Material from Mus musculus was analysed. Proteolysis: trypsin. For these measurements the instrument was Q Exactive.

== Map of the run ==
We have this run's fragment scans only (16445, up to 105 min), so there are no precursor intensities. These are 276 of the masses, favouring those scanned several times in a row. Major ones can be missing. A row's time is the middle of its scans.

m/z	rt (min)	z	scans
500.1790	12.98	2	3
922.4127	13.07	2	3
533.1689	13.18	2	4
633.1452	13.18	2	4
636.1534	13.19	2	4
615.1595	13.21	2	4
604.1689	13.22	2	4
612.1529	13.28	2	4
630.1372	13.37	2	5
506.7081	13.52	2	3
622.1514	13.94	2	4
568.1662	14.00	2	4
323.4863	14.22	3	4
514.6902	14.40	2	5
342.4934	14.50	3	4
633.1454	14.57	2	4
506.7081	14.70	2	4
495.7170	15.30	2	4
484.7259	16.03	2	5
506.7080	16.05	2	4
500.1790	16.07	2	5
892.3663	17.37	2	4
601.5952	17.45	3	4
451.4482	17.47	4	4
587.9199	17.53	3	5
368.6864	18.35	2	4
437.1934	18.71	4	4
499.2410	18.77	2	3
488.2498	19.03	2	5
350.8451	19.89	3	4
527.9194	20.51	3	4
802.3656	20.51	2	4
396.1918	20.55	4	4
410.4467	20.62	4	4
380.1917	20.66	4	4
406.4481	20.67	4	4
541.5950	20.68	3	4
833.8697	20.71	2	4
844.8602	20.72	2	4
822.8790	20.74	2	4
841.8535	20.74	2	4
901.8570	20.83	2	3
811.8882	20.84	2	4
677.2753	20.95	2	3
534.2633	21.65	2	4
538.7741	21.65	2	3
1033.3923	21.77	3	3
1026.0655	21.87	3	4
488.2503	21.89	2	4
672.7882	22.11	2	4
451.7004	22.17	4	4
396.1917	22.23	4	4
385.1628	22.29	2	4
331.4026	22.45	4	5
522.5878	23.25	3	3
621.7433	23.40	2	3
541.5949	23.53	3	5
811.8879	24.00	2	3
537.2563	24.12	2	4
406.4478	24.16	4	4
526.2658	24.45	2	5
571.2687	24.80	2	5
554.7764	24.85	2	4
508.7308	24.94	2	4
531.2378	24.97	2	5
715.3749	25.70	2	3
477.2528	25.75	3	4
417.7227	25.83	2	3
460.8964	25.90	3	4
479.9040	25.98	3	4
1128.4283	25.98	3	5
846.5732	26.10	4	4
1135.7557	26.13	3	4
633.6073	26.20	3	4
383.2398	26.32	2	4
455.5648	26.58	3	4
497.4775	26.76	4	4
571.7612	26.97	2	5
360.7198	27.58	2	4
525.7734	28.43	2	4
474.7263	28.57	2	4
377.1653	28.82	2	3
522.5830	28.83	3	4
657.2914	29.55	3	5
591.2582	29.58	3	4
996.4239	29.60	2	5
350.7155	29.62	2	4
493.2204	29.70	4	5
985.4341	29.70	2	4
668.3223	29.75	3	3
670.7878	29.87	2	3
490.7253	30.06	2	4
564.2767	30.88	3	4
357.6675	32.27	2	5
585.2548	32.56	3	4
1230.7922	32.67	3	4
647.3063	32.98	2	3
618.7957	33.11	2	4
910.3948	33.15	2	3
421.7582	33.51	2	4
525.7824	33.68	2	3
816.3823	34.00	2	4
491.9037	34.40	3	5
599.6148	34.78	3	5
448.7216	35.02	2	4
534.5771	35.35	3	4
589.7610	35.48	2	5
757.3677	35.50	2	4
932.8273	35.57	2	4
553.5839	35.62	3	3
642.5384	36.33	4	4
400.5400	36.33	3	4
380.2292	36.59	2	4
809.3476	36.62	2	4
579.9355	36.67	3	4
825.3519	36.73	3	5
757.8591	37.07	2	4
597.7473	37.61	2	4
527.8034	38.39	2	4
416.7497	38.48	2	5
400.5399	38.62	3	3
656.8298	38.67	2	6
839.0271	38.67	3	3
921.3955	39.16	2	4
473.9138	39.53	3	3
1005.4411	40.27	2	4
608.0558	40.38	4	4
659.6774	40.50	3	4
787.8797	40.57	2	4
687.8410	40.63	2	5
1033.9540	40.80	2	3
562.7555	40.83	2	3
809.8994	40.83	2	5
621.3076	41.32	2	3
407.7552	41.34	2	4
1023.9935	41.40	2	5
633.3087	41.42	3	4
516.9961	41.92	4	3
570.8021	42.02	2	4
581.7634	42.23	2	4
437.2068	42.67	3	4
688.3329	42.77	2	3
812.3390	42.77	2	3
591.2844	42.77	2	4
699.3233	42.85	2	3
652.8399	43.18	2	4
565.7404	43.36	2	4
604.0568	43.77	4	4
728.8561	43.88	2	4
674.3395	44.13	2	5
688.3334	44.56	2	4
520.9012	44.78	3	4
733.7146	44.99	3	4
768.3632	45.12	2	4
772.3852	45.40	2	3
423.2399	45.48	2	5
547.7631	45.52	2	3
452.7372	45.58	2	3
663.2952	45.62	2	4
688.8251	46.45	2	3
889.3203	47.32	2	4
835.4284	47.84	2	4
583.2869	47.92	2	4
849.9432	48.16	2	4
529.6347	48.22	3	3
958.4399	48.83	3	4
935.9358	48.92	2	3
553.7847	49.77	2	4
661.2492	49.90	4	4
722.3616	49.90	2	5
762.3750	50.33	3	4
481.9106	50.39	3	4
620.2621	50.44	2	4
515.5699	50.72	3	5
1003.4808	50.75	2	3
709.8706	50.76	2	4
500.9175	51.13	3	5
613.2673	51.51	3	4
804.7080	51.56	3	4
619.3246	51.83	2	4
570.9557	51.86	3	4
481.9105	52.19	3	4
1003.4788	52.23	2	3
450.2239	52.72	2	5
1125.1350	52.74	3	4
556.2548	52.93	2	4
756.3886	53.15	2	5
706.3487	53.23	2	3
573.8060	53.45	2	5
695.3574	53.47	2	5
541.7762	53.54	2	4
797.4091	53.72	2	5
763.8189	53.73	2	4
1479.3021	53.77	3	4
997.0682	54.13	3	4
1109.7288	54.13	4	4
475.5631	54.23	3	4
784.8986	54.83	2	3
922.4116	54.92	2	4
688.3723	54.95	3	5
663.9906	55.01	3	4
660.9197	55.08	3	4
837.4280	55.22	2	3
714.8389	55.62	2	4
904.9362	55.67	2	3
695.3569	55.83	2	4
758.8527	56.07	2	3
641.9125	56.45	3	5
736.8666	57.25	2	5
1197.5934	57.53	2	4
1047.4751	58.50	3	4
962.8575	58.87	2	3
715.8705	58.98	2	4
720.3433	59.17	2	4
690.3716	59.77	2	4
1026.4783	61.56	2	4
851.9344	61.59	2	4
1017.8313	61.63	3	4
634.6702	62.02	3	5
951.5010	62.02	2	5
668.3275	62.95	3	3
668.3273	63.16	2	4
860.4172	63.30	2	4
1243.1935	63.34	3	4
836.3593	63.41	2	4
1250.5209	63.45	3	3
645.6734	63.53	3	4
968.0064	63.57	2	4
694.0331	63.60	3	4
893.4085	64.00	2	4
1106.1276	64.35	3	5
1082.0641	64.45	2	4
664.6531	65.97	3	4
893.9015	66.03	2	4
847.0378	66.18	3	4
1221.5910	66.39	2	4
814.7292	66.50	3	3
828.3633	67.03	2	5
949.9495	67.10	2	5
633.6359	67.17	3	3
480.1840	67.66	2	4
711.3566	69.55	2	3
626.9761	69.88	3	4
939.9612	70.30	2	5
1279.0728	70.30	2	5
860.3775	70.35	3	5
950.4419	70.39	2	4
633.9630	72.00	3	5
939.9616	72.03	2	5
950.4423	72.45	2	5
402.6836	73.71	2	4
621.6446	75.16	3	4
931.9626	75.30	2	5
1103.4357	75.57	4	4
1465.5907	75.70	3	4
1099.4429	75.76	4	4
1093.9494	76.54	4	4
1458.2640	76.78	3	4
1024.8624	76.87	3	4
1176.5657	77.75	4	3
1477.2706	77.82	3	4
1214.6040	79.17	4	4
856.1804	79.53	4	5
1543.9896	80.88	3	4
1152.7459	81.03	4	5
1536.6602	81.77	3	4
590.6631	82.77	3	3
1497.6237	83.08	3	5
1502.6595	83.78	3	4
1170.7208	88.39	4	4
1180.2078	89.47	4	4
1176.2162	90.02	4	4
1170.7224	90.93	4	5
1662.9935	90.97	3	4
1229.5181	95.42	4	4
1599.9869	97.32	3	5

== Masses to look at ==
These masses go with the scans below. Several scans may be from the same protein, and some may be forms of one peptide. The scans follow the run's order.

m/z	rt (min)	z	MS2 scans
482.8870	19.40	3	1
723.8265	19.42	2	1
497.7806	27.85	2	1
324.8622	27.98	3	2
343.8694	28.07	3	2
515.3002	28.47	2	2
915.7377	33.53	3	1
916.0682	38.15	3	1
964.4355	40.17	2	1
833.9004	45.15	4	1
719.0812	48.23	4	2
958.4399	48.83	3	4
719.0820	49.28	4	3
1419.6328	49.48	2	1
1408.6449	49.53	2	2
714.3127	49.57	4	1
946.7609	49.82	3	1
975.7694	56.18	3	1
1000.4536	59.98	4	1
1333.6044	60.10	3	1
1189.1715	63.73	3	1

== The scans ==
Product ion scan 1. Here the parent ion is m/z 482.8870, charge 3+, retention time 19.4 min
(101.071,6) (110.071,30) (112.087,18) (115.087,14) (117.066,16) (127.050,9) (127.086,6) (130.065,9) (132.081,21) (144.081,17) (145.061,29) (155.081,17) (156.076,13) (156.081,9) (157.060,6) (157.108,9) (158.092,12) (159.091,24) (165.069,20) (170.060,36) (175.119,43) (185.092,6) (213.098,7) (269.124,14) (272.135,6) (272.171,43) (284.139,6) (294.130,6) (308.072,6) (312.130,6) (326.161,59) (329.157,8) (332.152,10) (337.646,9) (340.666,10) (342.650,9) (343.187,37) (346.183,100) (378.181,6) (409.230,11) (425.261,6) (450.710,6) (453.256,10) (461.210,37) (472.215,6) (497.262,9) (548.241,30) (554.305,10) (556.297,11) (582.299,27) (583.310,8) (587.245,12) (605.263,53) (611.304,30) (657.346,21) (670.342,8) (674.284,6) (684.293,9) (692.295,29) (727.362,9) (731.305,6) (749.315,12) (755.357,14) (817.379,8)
Plausible peptides: {"WRPGNSGSGSDGNR": "99%"}
From: Fibrinogen alpha chain (Fga, E9PV24)
Fragment assignments: y3 at 346.183; b2-17 at 326.161; y6 at 605.263; y1 at 175.119; y4 at 461.210; b2 at 343.187; b5 at 611.304; y5 at 548.241; int SG at 145.061; y7 at 692.295; imm. W at 159.091; imm. R-17 at 112.087; int PG at 155.081; int SG-28 at 117.066; b7 at 755.357; int PGN at 269.124; y1-17 at 158.092; y8 at 749.315; b6-18^2+ at 340.666; int SG-18 at 127.050; a7 at 727.362; y7-18^2+ at 337.646; b4 at 497.262; y1-18 at 157.108; y3-17 at 329.157; a5 at 583.310; int PG-28 at 127.086; b7^2+ at 378.181; y8-18 at 731.305; y2-17 at 272.135; y6-18^2+ at 294.130; y7-18 at 674.284

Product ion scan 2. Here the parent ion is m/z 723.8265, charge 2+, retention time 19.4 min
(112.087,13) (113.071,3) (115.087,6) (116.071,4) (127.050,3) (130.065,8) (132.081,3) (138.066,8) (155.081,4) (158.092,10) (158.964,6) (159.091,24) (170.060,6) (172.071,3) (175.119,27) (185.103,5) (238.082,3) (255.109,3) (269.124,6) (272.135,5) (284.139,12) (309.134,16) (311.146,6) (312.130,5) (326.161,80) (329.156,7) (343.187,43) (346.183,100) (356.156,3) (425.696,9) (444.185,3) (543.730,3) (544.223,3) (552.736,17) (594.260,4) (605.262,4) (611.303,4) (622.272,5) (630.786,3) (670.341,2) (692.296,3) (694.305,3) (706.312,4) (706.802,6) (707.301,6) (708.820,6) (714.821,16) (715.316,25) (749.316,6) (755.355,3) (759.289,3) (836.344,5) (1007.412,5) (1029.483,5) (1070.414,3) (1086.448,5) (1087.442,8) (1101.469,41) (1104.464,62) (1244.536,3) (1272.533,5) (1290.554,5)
The same neutral mass as scan 1, at another charge and at about the same time. The peaks in common include scan 1's b2, b5, b7, y1, y3, y6, y7 and y8.
Plausible peptides: {"WRPGNSGSGSDGNR": "99%"}
From: Fibrinogen alpha chain (Fga, E9PV24)
Fragment assignments: y3 at 346.183; b2-17 at 326.161; y12 at 1104.464; b2 at 343.187; b11 at 1101.469; y1 at 175.119; parent-17^2+ at 715.316; imm. W at 159.091; y12^2+ at 552.736; parent-18^2+ at 714.821; imm. R-17 at 112.087; y1-17 at 158.092; y12-17 at 1087.442; y3-17 at 329.156; y8 at 749.316; int PGN at 269.124; b13 at 1272.533; y13-17^2+ at 622.272; y11 at 1007.412; y9 at 836.344; y2-17 at 272.135; y12-18 at 1086.448; int PG at 155.081; y6 at 605.262; b5 at 611.303; y7 at 692.296; y12-17^2+ at 544.223; a13 at 1244.536; y13^2+ at 630.786; int PGNS at 356.156; y4-17 at 444.185; int GN at 172.071; y12-18^2+ at 543.730; b7 at 755.355

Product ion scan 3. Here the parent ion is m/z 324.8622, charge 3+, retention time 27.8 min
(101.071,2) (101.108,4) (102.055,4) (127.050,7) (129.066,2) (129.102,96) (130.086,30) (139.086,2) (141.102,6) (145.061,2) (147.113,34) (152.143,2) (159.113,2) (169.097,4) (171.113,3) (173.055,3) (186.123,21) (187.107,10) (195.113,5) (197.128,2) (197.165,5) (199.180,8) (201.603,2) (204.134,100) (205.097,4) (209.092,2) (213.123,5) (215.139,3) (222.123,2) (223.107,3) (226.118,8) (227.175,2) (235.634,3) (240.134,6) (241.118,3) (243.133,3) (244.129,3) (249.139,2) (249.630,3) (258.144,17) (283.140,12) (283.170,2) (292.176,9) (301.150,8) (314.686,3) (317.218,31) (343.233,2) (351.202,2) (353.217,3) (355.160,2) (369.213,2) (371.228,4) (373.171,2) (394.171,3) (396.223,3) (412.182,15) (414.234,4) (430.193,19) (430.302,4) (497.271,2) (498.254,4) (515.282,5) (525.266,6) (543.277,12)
Plausible peptides: {"GDKELLIGK": "99%"}
From: Fibrinogen alpha chain (Fga, E9PV24)
Fragment assignments: y2 at 204.134; y1-18 at 129.102; y1 at 147.113; y3 at 317.218; y1-17 at 130.086; y2-18 at 186.123; b4 at 430.193; int KE at 258.144; b4-18 at 412.182; b5 at 543.277; b3-18 at 283.140; y2-17 at 187.107; int LL-28 at 199.180; b3 at 301.150; b5-18 at 525.266; int KE-18 at 240.134; a5 at 515.282; imm. K at 101.108; imm. E at 102.055; int KEL at 371.228; y4 at 430.302; int DK at 244.129; int EL at 243.133; int KEL-18 at 353.217; int EL-28 at 215.139; b2 at 173.055; int IG at 171.113; a2 at 145.061; int DKE at 373.171; int DKE-18 at 355.160; y3^2+ at 159.113; int LL at 227.175

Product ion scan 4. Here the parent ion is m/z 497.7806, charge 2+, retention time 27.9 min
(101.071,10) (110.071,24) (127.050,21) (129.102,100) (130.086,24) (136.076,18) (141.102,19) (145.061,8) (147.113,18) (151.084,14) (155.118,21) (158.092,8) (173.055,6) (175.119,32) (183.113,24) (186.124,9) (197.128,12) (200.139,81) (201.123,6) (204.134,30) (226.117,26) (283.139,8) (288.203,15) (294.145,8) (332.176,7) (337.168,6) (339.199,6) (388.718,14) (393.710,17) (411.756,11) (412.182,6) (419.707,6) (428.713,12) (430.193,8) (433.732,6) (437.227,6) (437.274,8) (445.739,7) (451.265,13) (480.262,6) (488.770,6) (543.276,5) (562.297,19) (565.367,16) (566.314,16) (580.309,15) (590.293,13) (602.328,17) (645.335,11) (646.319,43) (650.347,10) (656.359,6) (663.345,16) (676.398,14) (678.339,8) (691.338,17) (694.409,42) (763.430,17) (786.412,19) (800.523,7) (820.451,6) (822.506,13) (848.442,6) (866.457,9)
Plausible peptides: no reliable match

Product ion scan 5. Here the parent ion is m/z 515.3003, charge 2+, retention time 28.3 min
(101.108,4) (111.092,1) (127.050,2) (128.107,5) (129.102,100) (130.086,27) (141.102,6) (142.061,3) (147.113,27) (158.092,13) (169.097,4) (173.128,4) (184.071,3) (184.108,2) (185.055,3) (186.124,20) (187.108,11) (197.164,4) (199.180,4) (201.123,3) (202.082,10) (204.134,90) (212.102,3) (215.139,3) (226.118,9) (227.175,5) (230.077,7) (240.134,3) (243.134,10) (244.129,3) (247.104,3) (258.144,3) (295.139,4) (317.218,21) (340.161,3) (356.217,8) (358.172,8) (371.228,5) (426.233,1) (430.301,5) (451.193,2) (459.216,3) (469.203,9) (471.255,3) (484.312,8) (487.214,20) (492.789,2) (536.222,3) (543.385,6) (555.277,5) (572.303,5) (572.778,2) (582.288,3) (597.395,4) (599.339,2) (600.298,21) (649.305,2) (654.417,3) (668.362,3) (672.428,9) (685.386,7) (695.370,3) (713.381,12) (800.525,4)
Against scan 3, the neutral mass is about 57.02 Da heavier. Recurring here: that scan's y1, y2, y3 and y4. Moved by the same mass: scan 3's b2 to 230.077, b3 to 358.172, b4 to 487.214, b5 to 600.298.
Plausible peptides: {"(cam)-GDKELLIGK": "75%", "other": "25%"}
From: Fibrinogen alpha chain (Fga, E9PV24), if the peptide is right
Fragment assignments: y1-18 at 129.102; y2 at 204.134; y1-17 at 130.086; y1 at 147.113; b5 at 600.298; y3 at 317.218; b4 at 487.214; y2-18 at 186.124; b6 at 713.381; y2-17 at 187.108; a2 at 202.082; int EL at 243.134; b4-18 at 469.203; y6 at 672.428; int ELL at 356.217; int KELL at 484.312; b3 at 358.172; b2 at 230.077; a6 at 685.386; y5 at 543.385; int KEL at 371.228; int LL at 227.175; y4 at 430.301; a5 at 572.303; y7 at 800.525; imm. K at 101.108; int LL-28 at 199.180; b5-18 at 582.288; a4 at 459.216; int KE-18 at 240.134; b3-18 at 340.161; int EL-28 at 215.139; y6-18 at 654.417; b6-18 at 695.370; int DK at 244.129; int KE at 258.144

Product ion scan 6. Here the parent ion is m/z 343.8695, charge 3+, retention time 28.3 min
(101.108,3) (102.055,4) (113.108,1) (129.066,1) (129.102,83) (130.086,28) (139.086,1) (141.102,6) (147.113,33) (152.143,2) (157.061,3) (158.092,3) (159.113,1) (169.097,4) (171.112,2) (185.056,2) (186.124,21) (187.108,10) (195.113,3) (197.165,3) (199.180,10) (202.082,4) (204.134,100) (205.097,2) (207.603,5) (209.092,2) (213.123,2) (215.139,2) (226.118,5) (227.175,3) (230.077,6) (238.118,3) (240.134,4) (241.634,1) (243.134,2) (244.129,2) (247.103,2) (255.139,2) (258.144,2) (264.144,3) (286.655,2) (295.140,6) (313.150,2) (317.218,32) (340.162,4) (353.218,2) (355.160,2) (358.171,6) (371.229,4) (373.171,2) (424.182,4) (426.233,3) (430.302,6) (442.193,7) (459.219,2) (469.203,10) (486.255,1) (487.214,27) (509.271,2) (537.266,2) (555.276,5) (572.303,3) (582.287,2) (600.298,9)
Compared with scan 3, this peptide measures about 57.02 Da heavier. The peaks in common include that scan's y1, y2, y3, y3^2+ and y4. Shifted by that mass: that scan's b2 to 230.077, b3 to 358.171, b4 to 487.214, b5 to 600.298.
Plausible peptides: {"(cam)-GDKELLIGK": "75%", "other": "25%"}
From: Fibrinogen alpha chain (Fga, E9PV24), if the peptide is right
Fragment assignments: y2 at 204.134; y1-18 at 129.102; y1 at 147.113; y3 at 317.218; y1-17 at 130.086; b4 at 487.214; y2-18 at 186.124; b4-18 at 469.203; int LL-28 at 199.180; y2-17 at 187.108; b5 at 600.298; b3 at 358.171; b2 at 230.077; y4 at 430.302; int KE-18 at 240.134; a2 at 202.082; imm. E at 102.055; b3-18 at 340.162; int KEL at 371.229; imm. K at 101.108; a5 at 572.303; int LL at 227.175; int DK at 244.129; int IG at 171.112; int DKE at 373.171; int EL at 243.134; int KEL-18 at 353.218; int DKE-18 at 355.160; int KE at 258.144; a4 at 459.219; b5-18 at 582.287; int EL-28 at 215.139; int DKEL at 486.255; y3^2+ at 159.113

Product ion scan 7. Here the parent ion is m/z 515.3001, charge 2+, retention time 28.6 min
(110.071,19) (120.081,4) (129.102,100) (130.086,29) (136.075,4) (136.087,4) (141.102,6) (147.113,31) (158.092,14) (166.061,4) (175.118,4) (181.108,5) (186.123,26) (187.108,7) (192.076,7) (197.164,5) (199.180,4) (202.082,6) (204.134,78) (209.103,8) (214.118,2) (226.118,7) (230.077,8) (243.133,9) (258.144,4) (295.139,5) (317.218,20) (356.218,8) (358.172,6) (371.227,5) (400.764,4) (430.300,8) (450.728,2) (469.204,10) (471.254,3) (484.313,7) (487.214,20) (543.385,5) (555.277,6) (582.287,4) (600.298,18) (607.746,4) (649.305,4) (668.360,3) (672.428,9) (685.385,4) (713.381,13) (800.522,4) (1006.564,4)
Compared with scan 3, this peptide measures about 57.02 Da heavier. Shared peaks include scan 3's y1, y2, y3 and y4. Moved by the same mass: scan 3's b2 to 230.077, b3 to 358.172, b4 to 487.214, b5 to 600.298.
Plausible peptides: {"(cam)-GDKELLIGK": "75%", "other": "25%"}
From: Fibrinogen alpha chain (Fga, E9PV24), if the peptide is right
Fragment assignments: y1-18 at 129.102; y2 at 204.134; y1 at 147.113; y1-17 at 130.086; y2-18 at 186.123; b4 at 487.214; y3 at 317.218; b5 at 600.298; b6 at 713.381; b4-18 at 469.204; int EL at 243.133; y6 at 672.428; int ELL at 356.218; y4 at 430.300; b2 at 230.077; y2-17 at 187.108; int KELL at 484.313; a2 at 202.082; b3 at 358.172; int KEL at 371.227; y5 at 543.385; b5-18 at 582.287; y7 at 800.522; y7^2+ at 400.764; a6 at 685.385; int KE at 258.144

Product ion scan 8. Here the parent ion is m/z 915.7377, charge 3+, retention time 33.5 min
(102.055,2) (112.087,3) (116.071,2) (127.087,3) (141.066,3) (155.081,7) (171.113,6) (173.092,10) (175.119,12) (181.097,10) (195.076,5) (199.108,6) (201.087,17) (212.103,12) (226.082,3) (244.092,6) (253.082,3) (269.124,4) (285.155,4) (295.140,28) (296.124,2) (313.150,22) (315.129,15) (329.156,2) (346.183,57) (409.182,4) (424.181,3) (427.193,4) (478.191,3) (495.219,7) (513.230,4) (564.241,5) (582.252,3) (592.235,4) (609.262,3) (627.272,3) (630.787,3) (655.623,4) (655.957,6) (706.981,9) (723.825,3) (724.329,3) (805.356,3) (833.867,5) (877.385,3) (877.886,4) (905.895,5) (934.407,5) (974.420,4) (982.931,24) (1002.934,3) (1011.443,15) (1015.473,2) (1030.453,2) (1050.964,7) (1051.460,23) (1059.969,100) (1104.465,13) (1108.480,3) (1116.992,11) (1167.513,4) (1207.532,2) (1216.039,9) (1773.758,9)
Relative to scan 2, this peptide measures about 1298.55 Da heavier. Recurring here: scan 2's y1, y3, y12 and y13^2+.
Plausible peptides: {"AENPTNPGPGGSGYWRPGNSGSGSDGNR": "99%"}
From: Fibrinogen alpha chain (Fga, E9PV24)
Fragment assignments: y22^2+ at 1059.969; y3 at 346.183; int NPT-18 at 295.140; y20^2+ at 982.931; y22-17^2+ at 1051.460; int NPT at 313.150; b2 at 201.087; y21^2+ at 1011.443; b3 at 315.129; y12 at 1104.465; int NP at 212.103; y1 at 175.119; y23^2+ at 1116.992; a2 at 173.092; int PT-18 at 181.097; y25^2+ at 1216.039; int PG at 155.081; y22-18^2+ at 1050.964; b5-18 at 495.219; int PT-28 at 171.113; int PT at 199.108; int EN at 244.092; y18^2+ at 905.895; y16^2+ at 833.867; y19^2+ at 934.407; int NPG at 269.124; b5 at 513.230; y24^2+ at 1167.513; y17^2+ isotope at 877.886; int NPTN at 427.193; int EN-18 at 226.082; y15^2+ at 805.356; y23-17^2+ at 1108.480; b6 at 627.272; int PG-28 at 127.087; b7 at 724.329; y21-17^2+ at 1002.934; y14^2+ at 723.825; y13^2+ at 630.787; y17^2+ at 877.385; imm. R-17 at 112.087; b6-18 at 609.262; y3-17 at 329.156; y25-17^2+ at 1207.532; imm. E at 102.055

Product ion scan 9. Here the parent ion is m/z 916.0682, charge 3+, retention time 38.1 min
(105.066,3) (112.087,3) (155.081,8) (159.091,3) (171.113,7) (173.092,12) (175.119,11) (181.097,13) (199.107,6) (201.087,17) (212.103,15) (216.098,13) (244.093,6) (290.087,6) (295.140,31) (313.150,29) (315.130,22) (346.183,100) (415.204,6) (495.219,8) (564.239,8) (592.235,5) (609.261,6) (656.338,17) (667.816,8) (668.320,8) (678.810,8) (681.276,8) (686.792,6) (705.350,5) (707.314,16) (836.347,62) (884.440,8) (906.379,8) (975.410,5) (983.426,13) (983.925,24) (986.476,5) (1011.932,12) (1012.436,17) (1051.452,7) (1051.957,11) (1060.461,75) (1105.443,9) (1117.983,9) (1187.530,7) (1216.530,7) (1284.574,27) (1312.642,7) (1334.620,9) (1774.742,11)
Compared with scan 8, this peptide measures about 0.99 Da heavier. The peaks in common include scan 8's b2, b3, y1 and y3. Moved by the same mass, divided by the ion's charge: scan 8's y12 to 1105.443, y18^2+ to 906.379, y20^2+ to 983.426, y21^2+ to 1011.932, y22^2+ to 1060.461.
Plausible peptides: {"AENPTNPGPGGSGYWRPGN(deam)SGSGSDGNR": "90%"}
From: Fibrinogen alpha chain (Fga, E9PV24)
Fragment assignments: y3 at 346.183; y22^2+ at 1060.461; y9 at 836.347; int NPT-18 at 295.140; int NPT at 313.150; y20^2+ isotope at 983.925; b3 at 315.130; b2 at 201.087; y21^2+ isotope at 1012.436; int NP at 212.103; int TN at 216.098; y20^2+ at 983.426; int PT-18 at 181.097; y21^2+ at 1011.932; a2 at 173.092; y1 at 175.119; y22-17^2+ at 1051.957; y12 at 1105.443; int PG at 155.081; b5-18 at 495.219; y18^2+ at 906.379; y22-18^2+ at 1051.452; int PT-28 at 171.113; y25^2+ at 1216.530; int PT at 199.107; b6-18 at 609.261; int EN at 244.093; b11-17 at 975.410; imm. R-17 at 112.087; imm. W at 159.091

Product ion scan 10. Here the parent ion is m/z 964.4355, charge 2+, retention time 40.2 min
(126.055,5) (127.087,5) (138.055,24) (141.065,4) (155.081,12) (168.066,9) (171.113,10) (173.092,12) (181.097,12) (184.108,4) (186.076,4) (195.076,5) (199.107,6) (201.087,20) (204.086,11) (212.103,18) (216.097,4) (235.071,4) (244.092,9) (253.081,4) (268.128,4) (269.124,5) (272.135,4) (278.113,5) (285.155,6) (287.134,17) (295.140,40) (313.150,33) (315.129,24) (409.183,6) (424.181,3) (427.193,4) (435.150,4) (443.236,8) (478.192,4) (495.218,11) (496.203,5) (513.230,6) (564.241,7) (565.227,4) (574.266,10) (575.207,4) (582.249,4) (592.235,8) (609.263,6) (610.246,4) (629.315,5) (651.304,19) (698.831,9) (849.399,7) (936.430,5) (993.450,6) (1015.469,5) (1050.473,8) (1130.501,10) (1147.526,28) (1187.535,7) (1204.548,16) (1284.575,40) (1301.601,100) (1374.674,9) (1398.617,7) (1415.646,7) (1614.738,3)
Against scan 8, this peptide measures about 817.33 Da lighter. Shared peaks include scan 8's b2, b3 and b5. Shifted by that mass, divided by the ion's charge: scan 8's y12 to 287.134 (y3 here), y20^2+ to 574.266 (y11^2+ here), y22^2+ to 651.304 (y13^2+ here).
Plausible peptides: {"AENPTNPGPGGSGYWRPGN": "99%"}
From: Fibrinogen alpha chain (Fga, E9PV24)
Fragment assignments: y13 at 1301.601; int NPT-18 at 295.140; y13-17 at 1284.575; int NPT at 313.150; y11 at 1147.526; b3 at 315.129; b2 at 201.087; y13^2+ at 651.304; int NP at 212.103; y3 at 287.134; y12 at 1204.548; int PT-18 at 181.097; int PG at 155.081; a2 at 173.092; b5-18 at 495.218; y11^2+ at 574.266; int PT-28 at 171.113; y11-17 at 1130.501; int EN at 244.092; y4 at 443.236; y10 at 1050.473; y7 at 849.399; y14 at 1415.646; y14-17 at 1398.617; b5 at 513.230; int PT at 199.107; b6-18 at 609.263; y9 at 993.450; y8 at 936.430; y3-18 at 269.124; int PG-28 at 127.087; y5 at 629.315; b5-17 at 496.203; int NP-28 at 184.108; b6-17 at 610.246; int NPTN at 427.193; int TN at 216.097

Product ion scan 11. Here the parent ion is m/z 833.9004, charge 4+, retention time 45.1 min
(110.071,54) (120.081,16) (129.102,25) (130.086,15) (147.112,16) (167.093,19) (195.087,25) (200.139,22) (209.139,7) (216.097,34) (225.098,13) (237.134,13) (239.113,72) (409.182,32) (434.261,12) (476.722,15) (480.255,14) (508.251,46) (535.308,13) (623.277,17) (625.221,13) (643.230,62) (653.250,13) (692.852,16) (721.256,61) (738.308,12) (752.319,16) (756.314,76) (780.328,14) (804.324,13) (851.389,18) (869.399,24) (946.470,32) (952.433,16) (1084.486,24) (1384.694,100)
Plausible peptides: {"THSDSDILTNIEDPSSHVPEFSSSSKTSTVK": "90%"}
From: Fibrinogen alpha chain (Fga, E9PV24)
Fragment assignments: y13 at 1384.694; b7 at 756.314; b2 at 239.113; b6 at 643.230; imm. H at 110.071; int PSSHV at 508.251; int TN at 216.097; int PSSH at 409.182; y18^2+ at 946.470; y1-18 at 129.102; b8 at 869.399; b10 at 1084.486; b8-18 at 851.389; y13^2+ at 692.852; imm. F at 120.081; b9-18 at 952.433; y1 at 147.112; y1-17 at 130.086; b9-18^2+ at 476.722; int HV at 237.134; y5 at 535.308; int HS at 225.098; b6-18 at 625.221; y4 at 434.261; b7-18 at 738.308; int HV-28 at 209.139

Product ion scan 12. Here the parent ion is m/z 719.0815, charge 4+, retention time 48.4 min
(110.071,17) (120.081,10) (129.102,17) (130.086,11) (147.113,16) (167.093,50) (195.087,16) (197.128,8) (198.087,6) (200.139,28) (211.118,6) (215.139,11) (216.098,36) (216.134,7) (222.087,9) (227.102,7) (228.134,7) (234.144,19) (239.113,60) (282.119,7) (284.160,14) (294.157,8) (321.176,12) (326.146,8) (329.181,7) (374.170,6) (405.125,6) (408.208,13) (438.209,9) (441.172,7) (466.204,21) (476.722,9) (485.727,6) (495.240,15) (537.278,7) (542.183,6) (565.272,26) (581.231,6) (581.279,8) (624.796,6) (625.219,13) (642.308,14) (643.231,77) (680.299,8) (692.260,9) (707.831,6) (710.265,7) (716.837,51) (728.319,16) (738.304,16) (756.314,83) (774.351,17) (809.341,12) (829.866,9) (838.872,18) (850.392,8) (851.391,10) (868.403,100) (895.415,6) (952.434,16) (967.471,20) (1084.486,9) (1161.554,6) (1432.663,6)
Compared with scan 11, the neutral mass is about 459.28 Da lighter. Shared peaks include that scan's b2, b6, b7, b10 and y1. Moved by the same mass, divided by the ion's charge: scan 11's y18^2+ to 716.837 (y13^2+ here).
Plausible peptides: {"THSDSDILTNIEDPSSH(cam)VPEFSSSSK": "90%"}
From: Fibrinogen alpha chain (Fga, E9PV24)
Fragment assignments: y8 at 868.403; b7 at 756.314; b6 at 643.231; b2 at 239.113; y13^2+ at 716.837; int TN at 216.098; int NI-28 at 200.139; int PSSH(cam)V at 565.272; int PSSH(cam) at 466.204; y9 at 967.471; y2 at 234.144; y15^2+ at 838.872; y1-18 at 129.102; imm. H at 110.071; y14^2+ at 774.351; a7 at 728.319; y17^2+ at 952.434; y1 at 147.113; b7-18 at 738.304; y5 at 495.240; y6 at 642.308; b6-18 at 625.219; y4 at 408.208; y3 at 321.176; int LT at 215.139; y1-17 at 130.086; imm. F at 120.081; b8-18 at 851.391; b10 at 1084.486; b9-18^2+ at 476.722; y15-18^2+ at 829.866; int H(cam)V at 294.157; y10^2+ at 581.279; b3 at 326.146; int VP at 197.128; y8-18 at 850.392; y2-18 at 216.134; int LTN at 329.181; int SH(cam) at 282.119; b4 at 441.172; int NI at 228.134; int PE at 227.102; y16^2+ at 895.415; y13-18^2+ at 707.831; y11^2+ at 624.796; b9^2+ at 485.727; int SDSD at 405.125; int TN-18 at 198.087; y10 at 1161.554; y13 at 1432.663; a2 at 211.118; int PEF at 374.170

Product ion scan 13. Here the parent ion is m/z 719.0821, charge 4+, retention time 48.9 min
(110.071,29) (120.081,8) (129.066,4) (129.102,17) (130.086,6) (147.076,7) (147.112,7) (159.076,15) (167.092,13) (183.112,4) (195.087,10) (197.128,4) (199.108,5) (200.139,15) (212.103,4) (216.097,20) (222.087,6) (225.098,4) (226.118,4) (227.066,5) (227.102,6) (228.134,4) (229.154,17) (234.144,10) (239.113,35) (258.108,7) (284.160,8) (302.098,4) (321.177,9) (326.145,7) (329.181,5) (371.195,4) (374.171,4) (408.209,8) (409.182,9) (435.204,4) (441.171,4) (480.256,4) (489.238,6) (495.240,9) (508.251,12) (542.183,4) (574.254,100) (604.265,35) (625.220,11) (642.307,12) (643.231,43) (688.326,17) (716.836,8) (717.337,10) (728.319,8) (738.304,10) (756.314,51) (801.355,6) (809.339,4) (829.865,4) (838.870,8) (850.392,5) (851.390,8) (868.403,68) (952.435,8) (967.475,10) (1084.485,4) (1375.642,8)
Plausible peptides: {"THSDSDILTNIE(cam)DPSSHVPEFSSSSK": "50%", "THSDSDILTNIED(cam)PSSHVPEFSSSSK": "20%", "THSDSDILTNIEDPSSH(cam)VPEFSSSSK": "5%", "other": "25%"}
From: Fibrinogen alpha chain (Fga, E9PV24), if the peptide is right
Fragment assignments (first sequence): y8 at 868.403; b7 at 756.314; b6 at 643.231; b2 at 239.113; imm. H at 110.071; int TN at 216.097; y13^2+ at 688.326; y1-18 at 129.102; int NI-28 at 200.139; int PSSHV at 508.251; y6 at 642.307; b6-18 at 625.220; b7-18 at 738.304; y2 at 234.144; y9 at 967.475; y3 at 321.177; y5 at 495.240; int PSSH at 409.182; a7 at 728.319; y4 at 408.209; imm. F at 120.081; b8-18 at 851.390; y13 at 1375.642; y15^2+ at 838.870; y17^2+ at 952.435; y1 at 147.112; b3 at 326.145; int PE at 227.102; y1-17 at 130.086; int PE-28 at 199.108; y8-18 at 850.392; int LTN at 329.181; b10 at 1084.485; b4 at 441.171; int E(cam)D at 302.098; int HS at 225.098; int NI at 228.134; int VP at 197.128; b8^2+ at 435.204; y15-18^2+ at 829.865; int PEF at 374.171

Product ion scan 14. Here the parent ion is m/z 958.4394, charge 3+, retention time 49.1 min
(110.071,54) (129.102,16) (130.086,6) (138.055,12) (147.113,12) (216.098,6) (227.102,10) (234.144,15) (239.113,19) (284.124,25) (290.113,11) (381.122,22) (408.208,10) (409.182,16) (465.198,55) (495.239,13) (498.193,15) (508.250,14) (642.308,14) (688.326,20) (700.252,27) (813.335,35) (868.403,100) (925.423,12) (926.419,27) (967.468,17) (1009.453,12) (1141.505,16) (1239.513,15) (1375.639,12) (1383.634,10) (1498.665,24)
Plausible peptides: {"(cam)-THSDSDILTNIEDPSSHVPEFSSSSK": "40%", "THSD(cam)SDILTNIEDPSSHVPEFSSSSK": "25%", "other": "35%"}
From: Fibrinogen alpha chain (Fga, E9PV24), if the peptide is right
Fragment assignments (first sequence): y8 at 868.403; imm. H at 110.071; b7 at 813.335; b6 at 700.252; b8 at 926.419; b13 at 1498.665; y13^2+ at 688.326; y9 at 967.468; int PSSH at 409.182; y1-18 at 129.102; b10 at 1141.505; b4 at 498.193; y2 at 234.144; int PSSHV at 508.250; y6 at 642.308; y5 at 495.239; b9-18 at 1009.453; y1 at 147.113; y13 at 1375.639; int PE at 227.102; y4 at 408.208; b12 at 1383.634; int TN at 216.098; y1-17 at 130.086

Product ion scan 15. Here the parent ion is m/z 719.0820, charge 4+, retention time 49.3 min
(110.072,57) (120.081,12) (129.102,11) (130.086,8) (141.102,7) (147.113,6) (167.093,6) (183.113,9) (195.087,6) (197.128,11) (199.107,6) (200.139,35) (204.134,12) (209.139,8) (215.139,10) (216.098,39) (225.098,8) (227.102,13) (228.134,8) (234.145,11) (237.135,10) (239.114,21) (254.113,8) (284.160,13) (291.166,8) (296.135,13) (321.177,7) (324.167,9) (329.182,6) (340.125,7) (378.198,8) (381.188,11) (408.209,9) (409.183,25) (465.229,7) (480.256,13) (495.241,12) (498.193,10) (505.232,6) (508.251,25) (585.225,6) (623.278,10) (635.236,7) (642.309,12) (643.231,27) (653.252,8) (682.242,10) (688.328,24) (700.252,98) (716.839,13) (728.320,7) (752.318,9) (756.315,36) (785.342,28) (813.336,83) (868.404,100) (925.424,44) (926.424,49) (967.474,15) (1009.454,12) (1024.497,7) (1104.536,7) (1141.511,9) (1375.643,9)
The same precursor as scan 12. A modification may sit on another residue here, which would move the fragments between the two sites. Recurring here: scan 12's y1, y2, y3, y4, y5, y6, y8 and y9.
Plausible peptides: {"(cam)-THSDSDILTNIEDPSSHVPEFSSSSK": "60%", "TH(cam)SDSDILTNIEDPSSHVPEFSSSSK": "15%", "other": "25%"}
From: Fibrinogen alpha chain (Fga, E9PV24), if the peptide is right
Fragment assignments (first sequence): y8 at 868.404; b6 at 700.252; b7 at 813.336; imm. H at 110.072; b8 at 926.424; int TN at 216.098; int NI-28 at 200.139; a7 at 785.342; int PSSH at 409.183; int PSSHV at 508.251; y13^2+ at 688.328; y9 at 967.474; b2 at 296.135; int PE at 227.102; y5 at 495.241; y6 at 642.309; imm. F at 120.081; b9-18 at 1009.454; int VP at 197.128; y1-18 at 129.102; y2 at 234.145; int HV at 237.135; b6-18 at 682.242; b4 at 498.193; int LT at 215.139; y4 at 408.209; int SHV at 324.167; b10 at 1141.511; y13 at 1375.643; y1-17 at 130.086; int NI at 228.134; int HS at 225.098; int HV-28 at 209.139; int HSD at 340.125; y3 at 321.177; y10 at 1104.536; int PE-28 at 199.107; int LTN at 329.182; b9-18^2+ at 505.232; y1 at 147.113; b5 at 585.225

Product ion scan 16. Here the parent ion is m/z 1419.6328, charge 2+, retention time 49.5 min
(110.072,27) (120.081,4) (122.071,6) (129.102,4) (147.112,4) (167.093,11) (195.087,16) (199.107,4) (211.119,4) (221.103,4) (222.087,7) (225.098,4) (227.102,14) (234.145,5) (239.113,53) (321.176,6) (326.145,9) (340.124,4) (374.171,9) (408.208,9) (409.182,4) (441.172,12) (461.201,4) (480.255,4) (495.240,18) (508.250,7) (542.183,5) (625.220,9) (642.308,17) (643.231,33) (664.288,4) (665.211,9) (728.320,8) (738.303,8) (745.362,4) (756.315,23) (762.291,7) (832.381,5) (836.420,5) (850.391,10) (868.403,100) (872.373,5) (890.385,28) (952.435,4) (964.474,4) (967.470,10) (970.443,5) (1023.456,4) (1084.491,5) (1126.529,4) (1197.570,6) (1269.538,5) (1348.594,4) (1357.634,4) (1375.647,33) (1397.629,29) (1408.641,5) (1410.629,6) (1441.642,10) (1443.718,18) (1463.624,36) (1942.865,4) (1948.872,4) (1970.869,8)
Relative to scan 12, the neutral mass is about 35.05 Da lighter. Shared peaks include that scan's y1, y2, y3, y4, y5, y6, y8 and y9.
Plausible peptides: {"THSDSDILTNIEDPSSHVPEFSSSSK, carrying a sodium ion in place of a proton (+21.982 Da) at an undetermined site": "90%"}
From: Fibrinogen alpha chain (Fga, E9PV24)
Fragment assignments: y8 at 868.403; b2 at 239.113; b13 at 1463.624; b6 at 643.231; y13 at 1375.647; imm. H at 110.072; b7 at 756.315; y5 at 495.240; y6 at 642.308; int PE at 227.102; b4 at 441.172; y8-18 at 850.391; y9 at 967.470; b6-18 at 625.220; y4 at 408.208; b3 at 326.145; int PEF at 374.171; a7 at 728.320; b18 at 1970.869; b7-18 at 738.303; int PSSHV at 508.250; y3 at 321.176; parent-18^2+ at 1410.629; b11 at 1197.570; b10 at 1084.491; b9 at 970.443; y2 at 234.145; imm. F at 120.081; int HS at 225.098; b2-18 at 221.103; y13-18 at 1357.634; int PE-28 at 199.107; int PSSH at 409.182; a2 at 211.119; int PEFS at 461.201; int HSD at 340.124; y1 at 147.112; a18 at 1942.865; b9-18 at 952.435; y1-18 at 129.102; b12 at 1348.594

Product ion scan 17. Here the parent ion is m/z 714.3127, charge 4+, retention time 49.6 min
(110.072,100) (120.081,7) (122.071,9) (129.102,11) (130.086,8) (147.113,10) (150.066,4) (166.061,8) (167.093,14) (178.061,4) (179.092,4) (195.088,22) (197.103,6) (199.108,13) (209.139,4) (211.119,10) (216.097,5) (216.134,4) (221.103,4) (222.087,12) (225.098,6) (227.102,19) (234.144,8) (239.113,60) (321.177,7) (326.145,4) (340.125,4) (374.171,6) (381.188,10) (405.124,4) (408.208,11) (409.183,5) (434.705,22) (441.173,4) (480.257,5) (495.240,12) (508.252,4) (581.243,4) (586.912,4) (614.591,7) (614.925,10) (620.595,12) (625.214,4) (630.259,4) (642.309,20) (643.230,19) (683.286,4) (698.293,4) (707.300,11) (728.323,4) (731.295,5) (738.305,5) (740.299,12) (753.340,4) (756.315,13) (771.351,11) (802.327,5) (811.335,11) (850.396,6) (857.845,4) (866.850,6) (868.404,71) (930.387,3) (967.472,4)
Compared with scan 12, the neutral mass is about 19.08 Da lighter. The peaks in common include that scan's y1, y2, y3, y4, y5, y6, y8 and y9.
Plausible peptides: {"THSDSDILTNIEDPSSHVPEFSSSSK with a calcium ion in place of two protons (+37.947 Da) (unlocalised)": "90%"}
From: Fibrinogen alpha chain (Fga, E9PV24)
Fragment assignments: imm. H at 110.072; y8 at 868.404; b2 at 239.113; y8^2+ at 434.705; y6 at 642.309; b6 at 643.230; int PE at 227.102; b7 at 756.315; int PE-28 at 199.108; b13^2+ at 740.299; y5 at 495.240; y7 at 771.351; y1-18 at 129.102; y4 at 408.208; y1 at 147.113; a2 at 211.119; y1-17 at 130.086; y2 at 234.144; imm. F at 120.081; y3 at 321.177; int HS-28 at 197.103; int PEF at 374.171; y8-18 at 850.396; b16-18^2+ at 866.850; int HS at 225.098; int PSSH at 409.183; b13-18^2+ at 731.295; int TN at 216.097; b2-18 at 221.103; b4 at 441.173; b6-18 at 625.214; b3 at 326.145; int HSD at 340.125; y9 at 967.472; a7 at 728.323; y2-18 at 216.134; int PSSHV at 508.252; y7-18 at 753.340; int SDSD at 405.124

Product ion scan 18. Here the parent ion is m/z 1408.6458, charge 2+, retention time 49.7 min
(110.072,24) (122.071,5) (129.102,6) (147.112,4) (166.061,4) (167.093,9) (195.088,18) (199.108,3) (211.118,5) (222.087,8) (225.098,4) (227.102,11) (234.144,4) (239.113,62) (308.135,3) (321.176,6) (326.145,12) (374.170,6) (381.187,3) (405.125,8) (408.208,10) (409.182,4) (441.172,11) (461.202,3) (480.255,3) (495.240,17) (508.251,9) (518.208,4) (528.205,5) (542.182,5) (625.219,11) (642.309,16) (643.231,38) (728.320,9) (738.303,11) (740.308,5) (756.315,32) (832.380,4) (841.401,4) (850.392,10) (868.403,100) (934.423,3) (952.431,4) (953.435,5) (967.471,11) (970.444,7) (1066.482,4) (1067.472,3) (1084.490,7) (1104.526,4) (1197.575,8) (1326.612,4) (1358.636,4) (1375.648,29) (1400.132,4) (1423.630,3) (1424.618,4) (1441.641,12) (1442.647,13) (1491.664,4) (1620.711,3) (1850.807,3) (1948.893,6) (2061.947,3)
Relative to scan 12, the neutral mass is about 57.02 Da lighter. The peaks in common include that scan's y1, y2, y3, y4, y5, y6, y8 and y9. Moved by the same mass: that scan's y10 to 1104.526, y13 to 1375.648.
Plausible peptides: {"THSDSDILTNIEDPSSHVPEFSSSSK": "99%"}
From: Fibrinogen alpha chain (Fga, E9PV24)
Fragment assignments: y8 at 868.403; b2 at 239.113; b6 at 643.231; b7 at 756.315; y13 at 1375.648; imm. H at 110.072; y5 at 495.240; y6 at 642.309; b13 isotope at 1442.647; b3 at 326.145; b13 at 1441.641; b4 at 441.172; b6-18 at 625.219; b7-18 at 738.303; y9 at 967.471; int PE at 227.102; y8-18 at 850.392; y4 at 408.208; a7 at 728.320; int PSSHV at 508.251; b11 at 1197.575; int SDSD at 405.125; b9 at 970.444; b10 at 1084.490; y3 at 321.176; int PEF at 374.170; y1-18 at 129.102; b18 at 1948.893; a2 at 211.118; b5 at 528.205; y2 at 234.144; int PSSH at 409.182; y10 at 1104.526; b12 at 1326.612; int HS at 225.098; y1 at 147.112; parent-17^2+ at 1400.132; b9-18 at 952.431; b10-18 at 1066.482; b13-17 at 1424.618; b13-18 at 1423.630; int PE-28 at 199.108; b3-18 at 308.135; int PEFS at 461.202; b10-17 at 1067.472

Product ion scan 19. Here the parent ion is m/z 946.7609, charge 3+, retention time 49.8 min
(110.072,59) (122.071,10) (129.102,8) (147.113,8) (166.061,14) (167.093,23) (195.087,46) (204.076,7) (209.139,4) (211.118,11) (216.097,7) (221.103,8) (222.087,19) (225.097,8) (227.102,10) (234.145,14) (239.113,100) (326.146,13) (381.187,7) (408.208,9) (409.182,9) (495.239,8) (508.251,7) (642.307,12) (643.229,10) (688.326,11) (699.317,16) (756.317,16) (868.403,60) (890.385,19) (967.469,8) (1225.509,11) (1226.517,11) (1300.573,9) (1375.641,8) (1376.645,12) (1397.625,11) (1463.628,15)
Plausible peptides: none found

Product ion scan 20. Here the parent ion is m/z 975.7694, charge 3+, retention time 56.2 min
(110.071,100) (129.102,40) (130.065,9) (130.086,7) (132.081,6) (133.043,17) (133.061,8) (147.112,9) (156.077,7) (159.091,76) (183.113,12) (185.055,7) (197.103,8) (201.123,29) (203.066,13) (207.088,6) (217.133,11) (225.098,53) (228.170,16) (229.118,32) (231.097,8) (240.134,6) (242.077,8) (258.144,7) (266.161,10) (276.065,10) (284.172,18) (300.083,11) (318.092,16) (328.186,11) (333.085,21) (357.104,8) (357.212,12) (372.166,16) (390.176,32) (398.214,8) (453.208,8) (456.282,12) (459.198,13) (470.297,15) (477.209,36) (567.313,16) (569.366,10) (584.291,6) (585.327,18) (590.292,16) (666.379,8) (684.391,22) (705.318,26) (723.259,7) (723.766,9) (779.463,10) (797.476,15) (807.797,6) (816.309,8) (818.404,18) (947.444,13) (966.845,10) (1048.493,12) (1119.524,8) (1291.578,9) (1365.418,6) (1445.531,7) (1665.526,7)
Plausible peptides: {"EVVKEVITSDDGSDC(cam)GDATELDISHSF": "99%"}
From: Fibrinogen alpha chain (Fga, E9PV24)
Fragment assignments: imm. H at 110.071; int SH at 225.098; y4 at 477.209; y3 at 390.176; b2 at 229.118; a2 at 201.123; y6 at 705.318; b6 at 684.391; int DC(cam)G at 333.085; y7 at 818.404; b5 at 585.327; imm. C(cam) at 133.043; b5-18 at 567.313; y5 at 590.292; int VK at 228.170; y3-18 at 372.166; int SDD at 318.092; int KEVI at 470.297; b7 at 797.476; y4-18 at 459.198; y8 at 947.444; int SD at 203.066; y9 at 1048.493; int VKE at 357.212; b4 at 456.282; b3 at 328.186; int SDD-18 at 300.083; int DC(cam) at 276.065; b7-18 at 779.463; y12 at 1291.578; b6-18 at 666.379; int TE at 231.097; y10 at 1119.524; int DISH at 453.208; int SH-28 at 197.103; int SD-18 at 185.055; int KE at 258.144; int KE-18 at 240.134; int SH-18 at 207.088

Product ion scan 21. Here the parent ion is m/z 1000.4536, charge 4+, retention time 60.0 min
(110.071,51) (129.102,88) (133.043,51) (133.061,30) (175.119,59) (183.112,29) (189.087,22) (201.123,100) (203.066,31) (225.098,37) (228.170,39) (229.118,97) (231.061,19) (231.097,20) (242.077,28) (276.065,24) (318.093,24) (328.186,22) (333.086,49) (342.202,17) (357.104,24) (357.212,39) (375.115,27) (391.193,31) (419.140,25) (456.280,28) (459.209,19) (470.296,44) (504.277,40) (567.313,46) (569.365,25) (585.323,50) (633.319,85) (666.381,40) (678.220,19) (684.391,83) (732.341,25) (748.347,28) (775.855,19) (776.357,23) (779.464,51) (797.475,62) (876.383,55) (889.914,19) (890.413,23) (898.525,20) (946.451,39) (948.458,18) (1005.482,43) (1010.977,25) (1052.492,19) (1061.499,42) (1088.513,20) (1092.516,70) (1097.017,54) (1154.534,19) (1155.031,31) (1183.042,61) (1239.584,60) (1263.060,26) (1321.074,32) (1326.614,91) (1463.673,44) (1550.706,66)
Compared with scan 20, the neutral mass is about 1073.50 Da heavier. The peaks in common include scan 20's b2, b3, b4, b5, b6 and b7. Moved by the same mass: that scan's y3 to 1463.673 (y13 here), y4 to 1550.706 (y14 here).
Plausible peptides: {"EVVKEVITSDDGSDC(cam)GDATELDISHSFSGSLDELSER": "99%"}
From: Fibrinogen alpha chain (Fga, E9PV24)
Fragment assignments: a2 at 201.123; b2 at 229.118; y12 at 1326.614; y5 at 633.319; b6 at 684.391; y10 at 1092.516; y14 at 1550.706; b7 at 797.475; y22^2+ at 1183.042; y11 at 1239.584; y1 at 175.119; y20^2+ at 1097.017; imm. H at 110.071; imm. C(cam) at 133.043; b7-18 at 779.464; b5 at 585.323; int DC(cam)G at 333.086; b5-18 at 567.313; y13 at 1463.673; int KEVI at 470.296; y9 at 1005.482; y19^2+ at 1061.499; y4 at 504.277; b6-18 at 666.381; int VK at 228.170; int VKE at 357.212; y17^2+ at 946.451; int SH at 225.098; y21^2+ isotope at 1155.031; y3 at 391.193; int SD at 203.066; y6 at 748.347; b4 at 456.280; int SDDG at 375.115; y23^2+ at 1263.060; y18^2+ at 1010.977; int TSDD at 419.140; y13^2+ at 732.341; int DC(cam) at 276.065; int SDD at 318.093; y14^2+ isotope at 776.357; y16^2+ isotope at 890.413; b3 at 328.186; int TS at 189.087; int TE at 231.097; y20-17^2+ at 1088.513; b8 at 898.525; y19-18^2+ at 1052.492; y14^2+ at 775.855; y16^2+ at 889.914; int DD at 231.061; y21^2+ at 1154.534; int TELD at 459.209; y8 at 948.458; int EVI at 342.202

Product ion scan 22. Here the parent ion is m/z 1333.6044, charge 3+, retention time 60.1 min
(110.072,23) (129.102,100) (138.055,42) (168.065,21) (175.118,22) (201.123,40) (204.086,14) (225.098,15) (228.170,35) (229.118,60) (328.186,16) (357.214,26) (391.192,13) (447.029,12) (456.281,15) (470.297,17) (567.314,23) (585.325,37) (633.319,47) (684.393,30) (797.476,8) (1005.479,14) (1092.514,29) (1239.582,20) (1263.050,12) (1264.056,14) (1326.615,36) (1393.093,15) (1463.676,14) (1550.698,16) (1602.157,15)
Same neutral mass as scan 21, in a different charge state and at about the same time. The peaks in common include scan 21's y5, y9, y10, y11, y12, y13, y14 and y23^2+.
Plausible peptides: {"EVVKEVITSDDGSDC(cam)GDATELDISHSFSGSLDELSER": "90%"}
From: Fibrinogen alpha chain (Fga, E9PV24)
Fragment assignments: b2 at 229.118; y5 at 633.319; a2 at 201.123; b5 at 585.325; y12 at 1326.615; int VK at 228.170; b6 at 684.393; y10 at 1092.514; int VKE at 357.214; imm. H at 110.072; b5-18 at 567.314; y1 at 175.118; y11 at 1239.582; int KEVI at 470.297; y14 at 1550.698; b3 at 328.186; int SH at 225.098; b4 at 456.281; y9 at 1005.479; y13 at 1463.676; y3 at 391.192; y23^2+ at 1263.050; b7 at 797.476

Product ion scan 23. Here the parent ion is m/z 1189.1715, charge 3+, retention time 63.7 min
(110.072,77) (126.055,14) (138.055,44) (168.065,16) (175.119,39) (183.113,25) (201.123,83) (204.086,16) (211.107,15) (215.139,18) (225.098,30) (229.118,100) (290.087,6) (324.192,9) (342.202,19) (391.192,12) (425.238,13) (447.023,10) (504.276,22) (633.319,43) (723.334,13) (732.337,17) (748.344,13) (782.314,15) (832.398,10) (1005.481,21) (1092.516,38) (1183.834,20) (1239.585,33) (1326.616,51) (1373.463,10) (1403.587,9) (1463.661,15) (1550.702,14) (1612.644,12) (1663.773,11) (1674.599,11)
Relative to scan 21, the neutral mass is about 433.29 Da lighter. Recurring here: scan 21's y6, y9, y10, y11, y12, y13, y13^2+ and y14.
Plausible peptides: {"EVITSDDGSDC(cam)GDATELDISHSFSGSLDELSER with a sodium ion in place of a proton (+21.982 Da) (unlocalised)": "90%"}
From: Fibrinogen alpha chain (Fga, E9PV24)
Fragment assignments: b2 at 229.118; a2 at 201.123; imm. H at 110.072; y12 at 1326.616; y5 at 633.319; y1 at 175.119; y10 at 1092.516; y11 at 1239.585; int SH at 225.098; y4 at 504.276; y9 at 1005.481; b3 at 342.202; int IT at 215.139; y13^2+ at 732.337; y13 at 1463.661; b2-18 at 211.107; y14 at 1550.702; y13-18^2+ at 723.334; y6 at 748.344; b4-18 at 425.238; y3 at 391.192; y30^2+ at 1612.644; y15 at 1663.773; b16 at 1674.599; b13 at 1373.463; y15^2+ at 832.398; y26^2+ at 1403.587; b3-18 at 324.192

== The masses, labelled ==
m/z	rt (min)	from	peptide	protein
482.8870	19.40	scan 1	WRPGNSGSGSDGNR	Fga
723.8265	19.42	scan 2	WRPGNSGSGSDGNR	Fga
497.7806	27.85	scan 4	unlabelled	-
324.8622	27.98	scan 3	GDKELLIGK	Fga
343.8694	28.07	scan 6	(cam)-GDKELLIGK (uncertain)	Fga, if the peptide is right
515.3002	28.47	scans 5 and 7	(cam)-GDKELLIGK (uncertain)	Fga, if the peptide is right
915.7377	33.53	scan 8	AENPTNPGPGGSGYWRPGNSGSGSDGNR	Fga
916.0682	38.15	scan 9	AENPTNPGPGGSGYWRPGN(deam)SGSGSDGNR	Fga
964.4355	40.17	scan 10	AENPTNPGPGGSGYWRPGN	Fga
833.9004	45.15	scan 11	THSDSDILTNIEDPSSHVPEFSSSSKTSTVK	Fga
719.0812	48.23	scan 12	THSDSDILTNIEDPSSH(cam)VPEFSSSSK	Fga
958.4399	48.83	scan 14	(cam)-THSDSDILTNIEDPSSHVPEFSSSSK (only a guess)	Fga, if the peptide is right
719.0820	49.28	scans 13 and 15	(cam)-THSDSDILTNIEDPSSHVPEFSSSSK (uncertain)	Fga, if the peptide is right
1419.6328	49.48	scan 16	THSDSDILTNIEDPSSHVPEFSSSSK with a sodium ion in place of a proton (+21.982 Da); the site is not settled	Fga
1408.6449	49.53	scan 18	THSDSDILTNIEDPSSHVPEFSSSSK	Fga
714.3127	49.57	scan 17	THSDSDILTNIEDPSSHVPEFSSSSK + a calcium ion in place of two protons (+37.947 Da) (site open)	Fga
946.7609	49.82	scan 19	unlabelled	-
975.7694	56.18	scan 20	EVVKEVITSDDGSDC(cam)GDATELDISHSF	Fga
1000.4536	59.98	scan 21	EVVKEVITSDDGSDC(cam)GDATELDISHSFSGSLDELSER	Fga
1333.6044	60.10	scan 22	EVVKEVITSDDGSDC(cam)GDATELDISHSFSGSLDELSER	Fga
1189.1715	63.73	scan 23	EVITSDDGSDC(cam)GDATELDISHSFSGSLDELSER and a sodium ion in place of a proton (+21.982 Da), position not fixed by the fragments	Fga

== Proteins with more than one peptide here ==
- Scans 1, 2, 3, 8, 9, 10, 11, 12, 16, 17, 18, 20, 21, 22 and 23: 9 peptides of Fibrinogen alpha chain (Fga, E9PV24). These scans cover residues 296-323, 385-393, 424-460 and 486-516 of its 789 residues. Scans 5, 6, 7, 13, 14 and 15 may belong here too.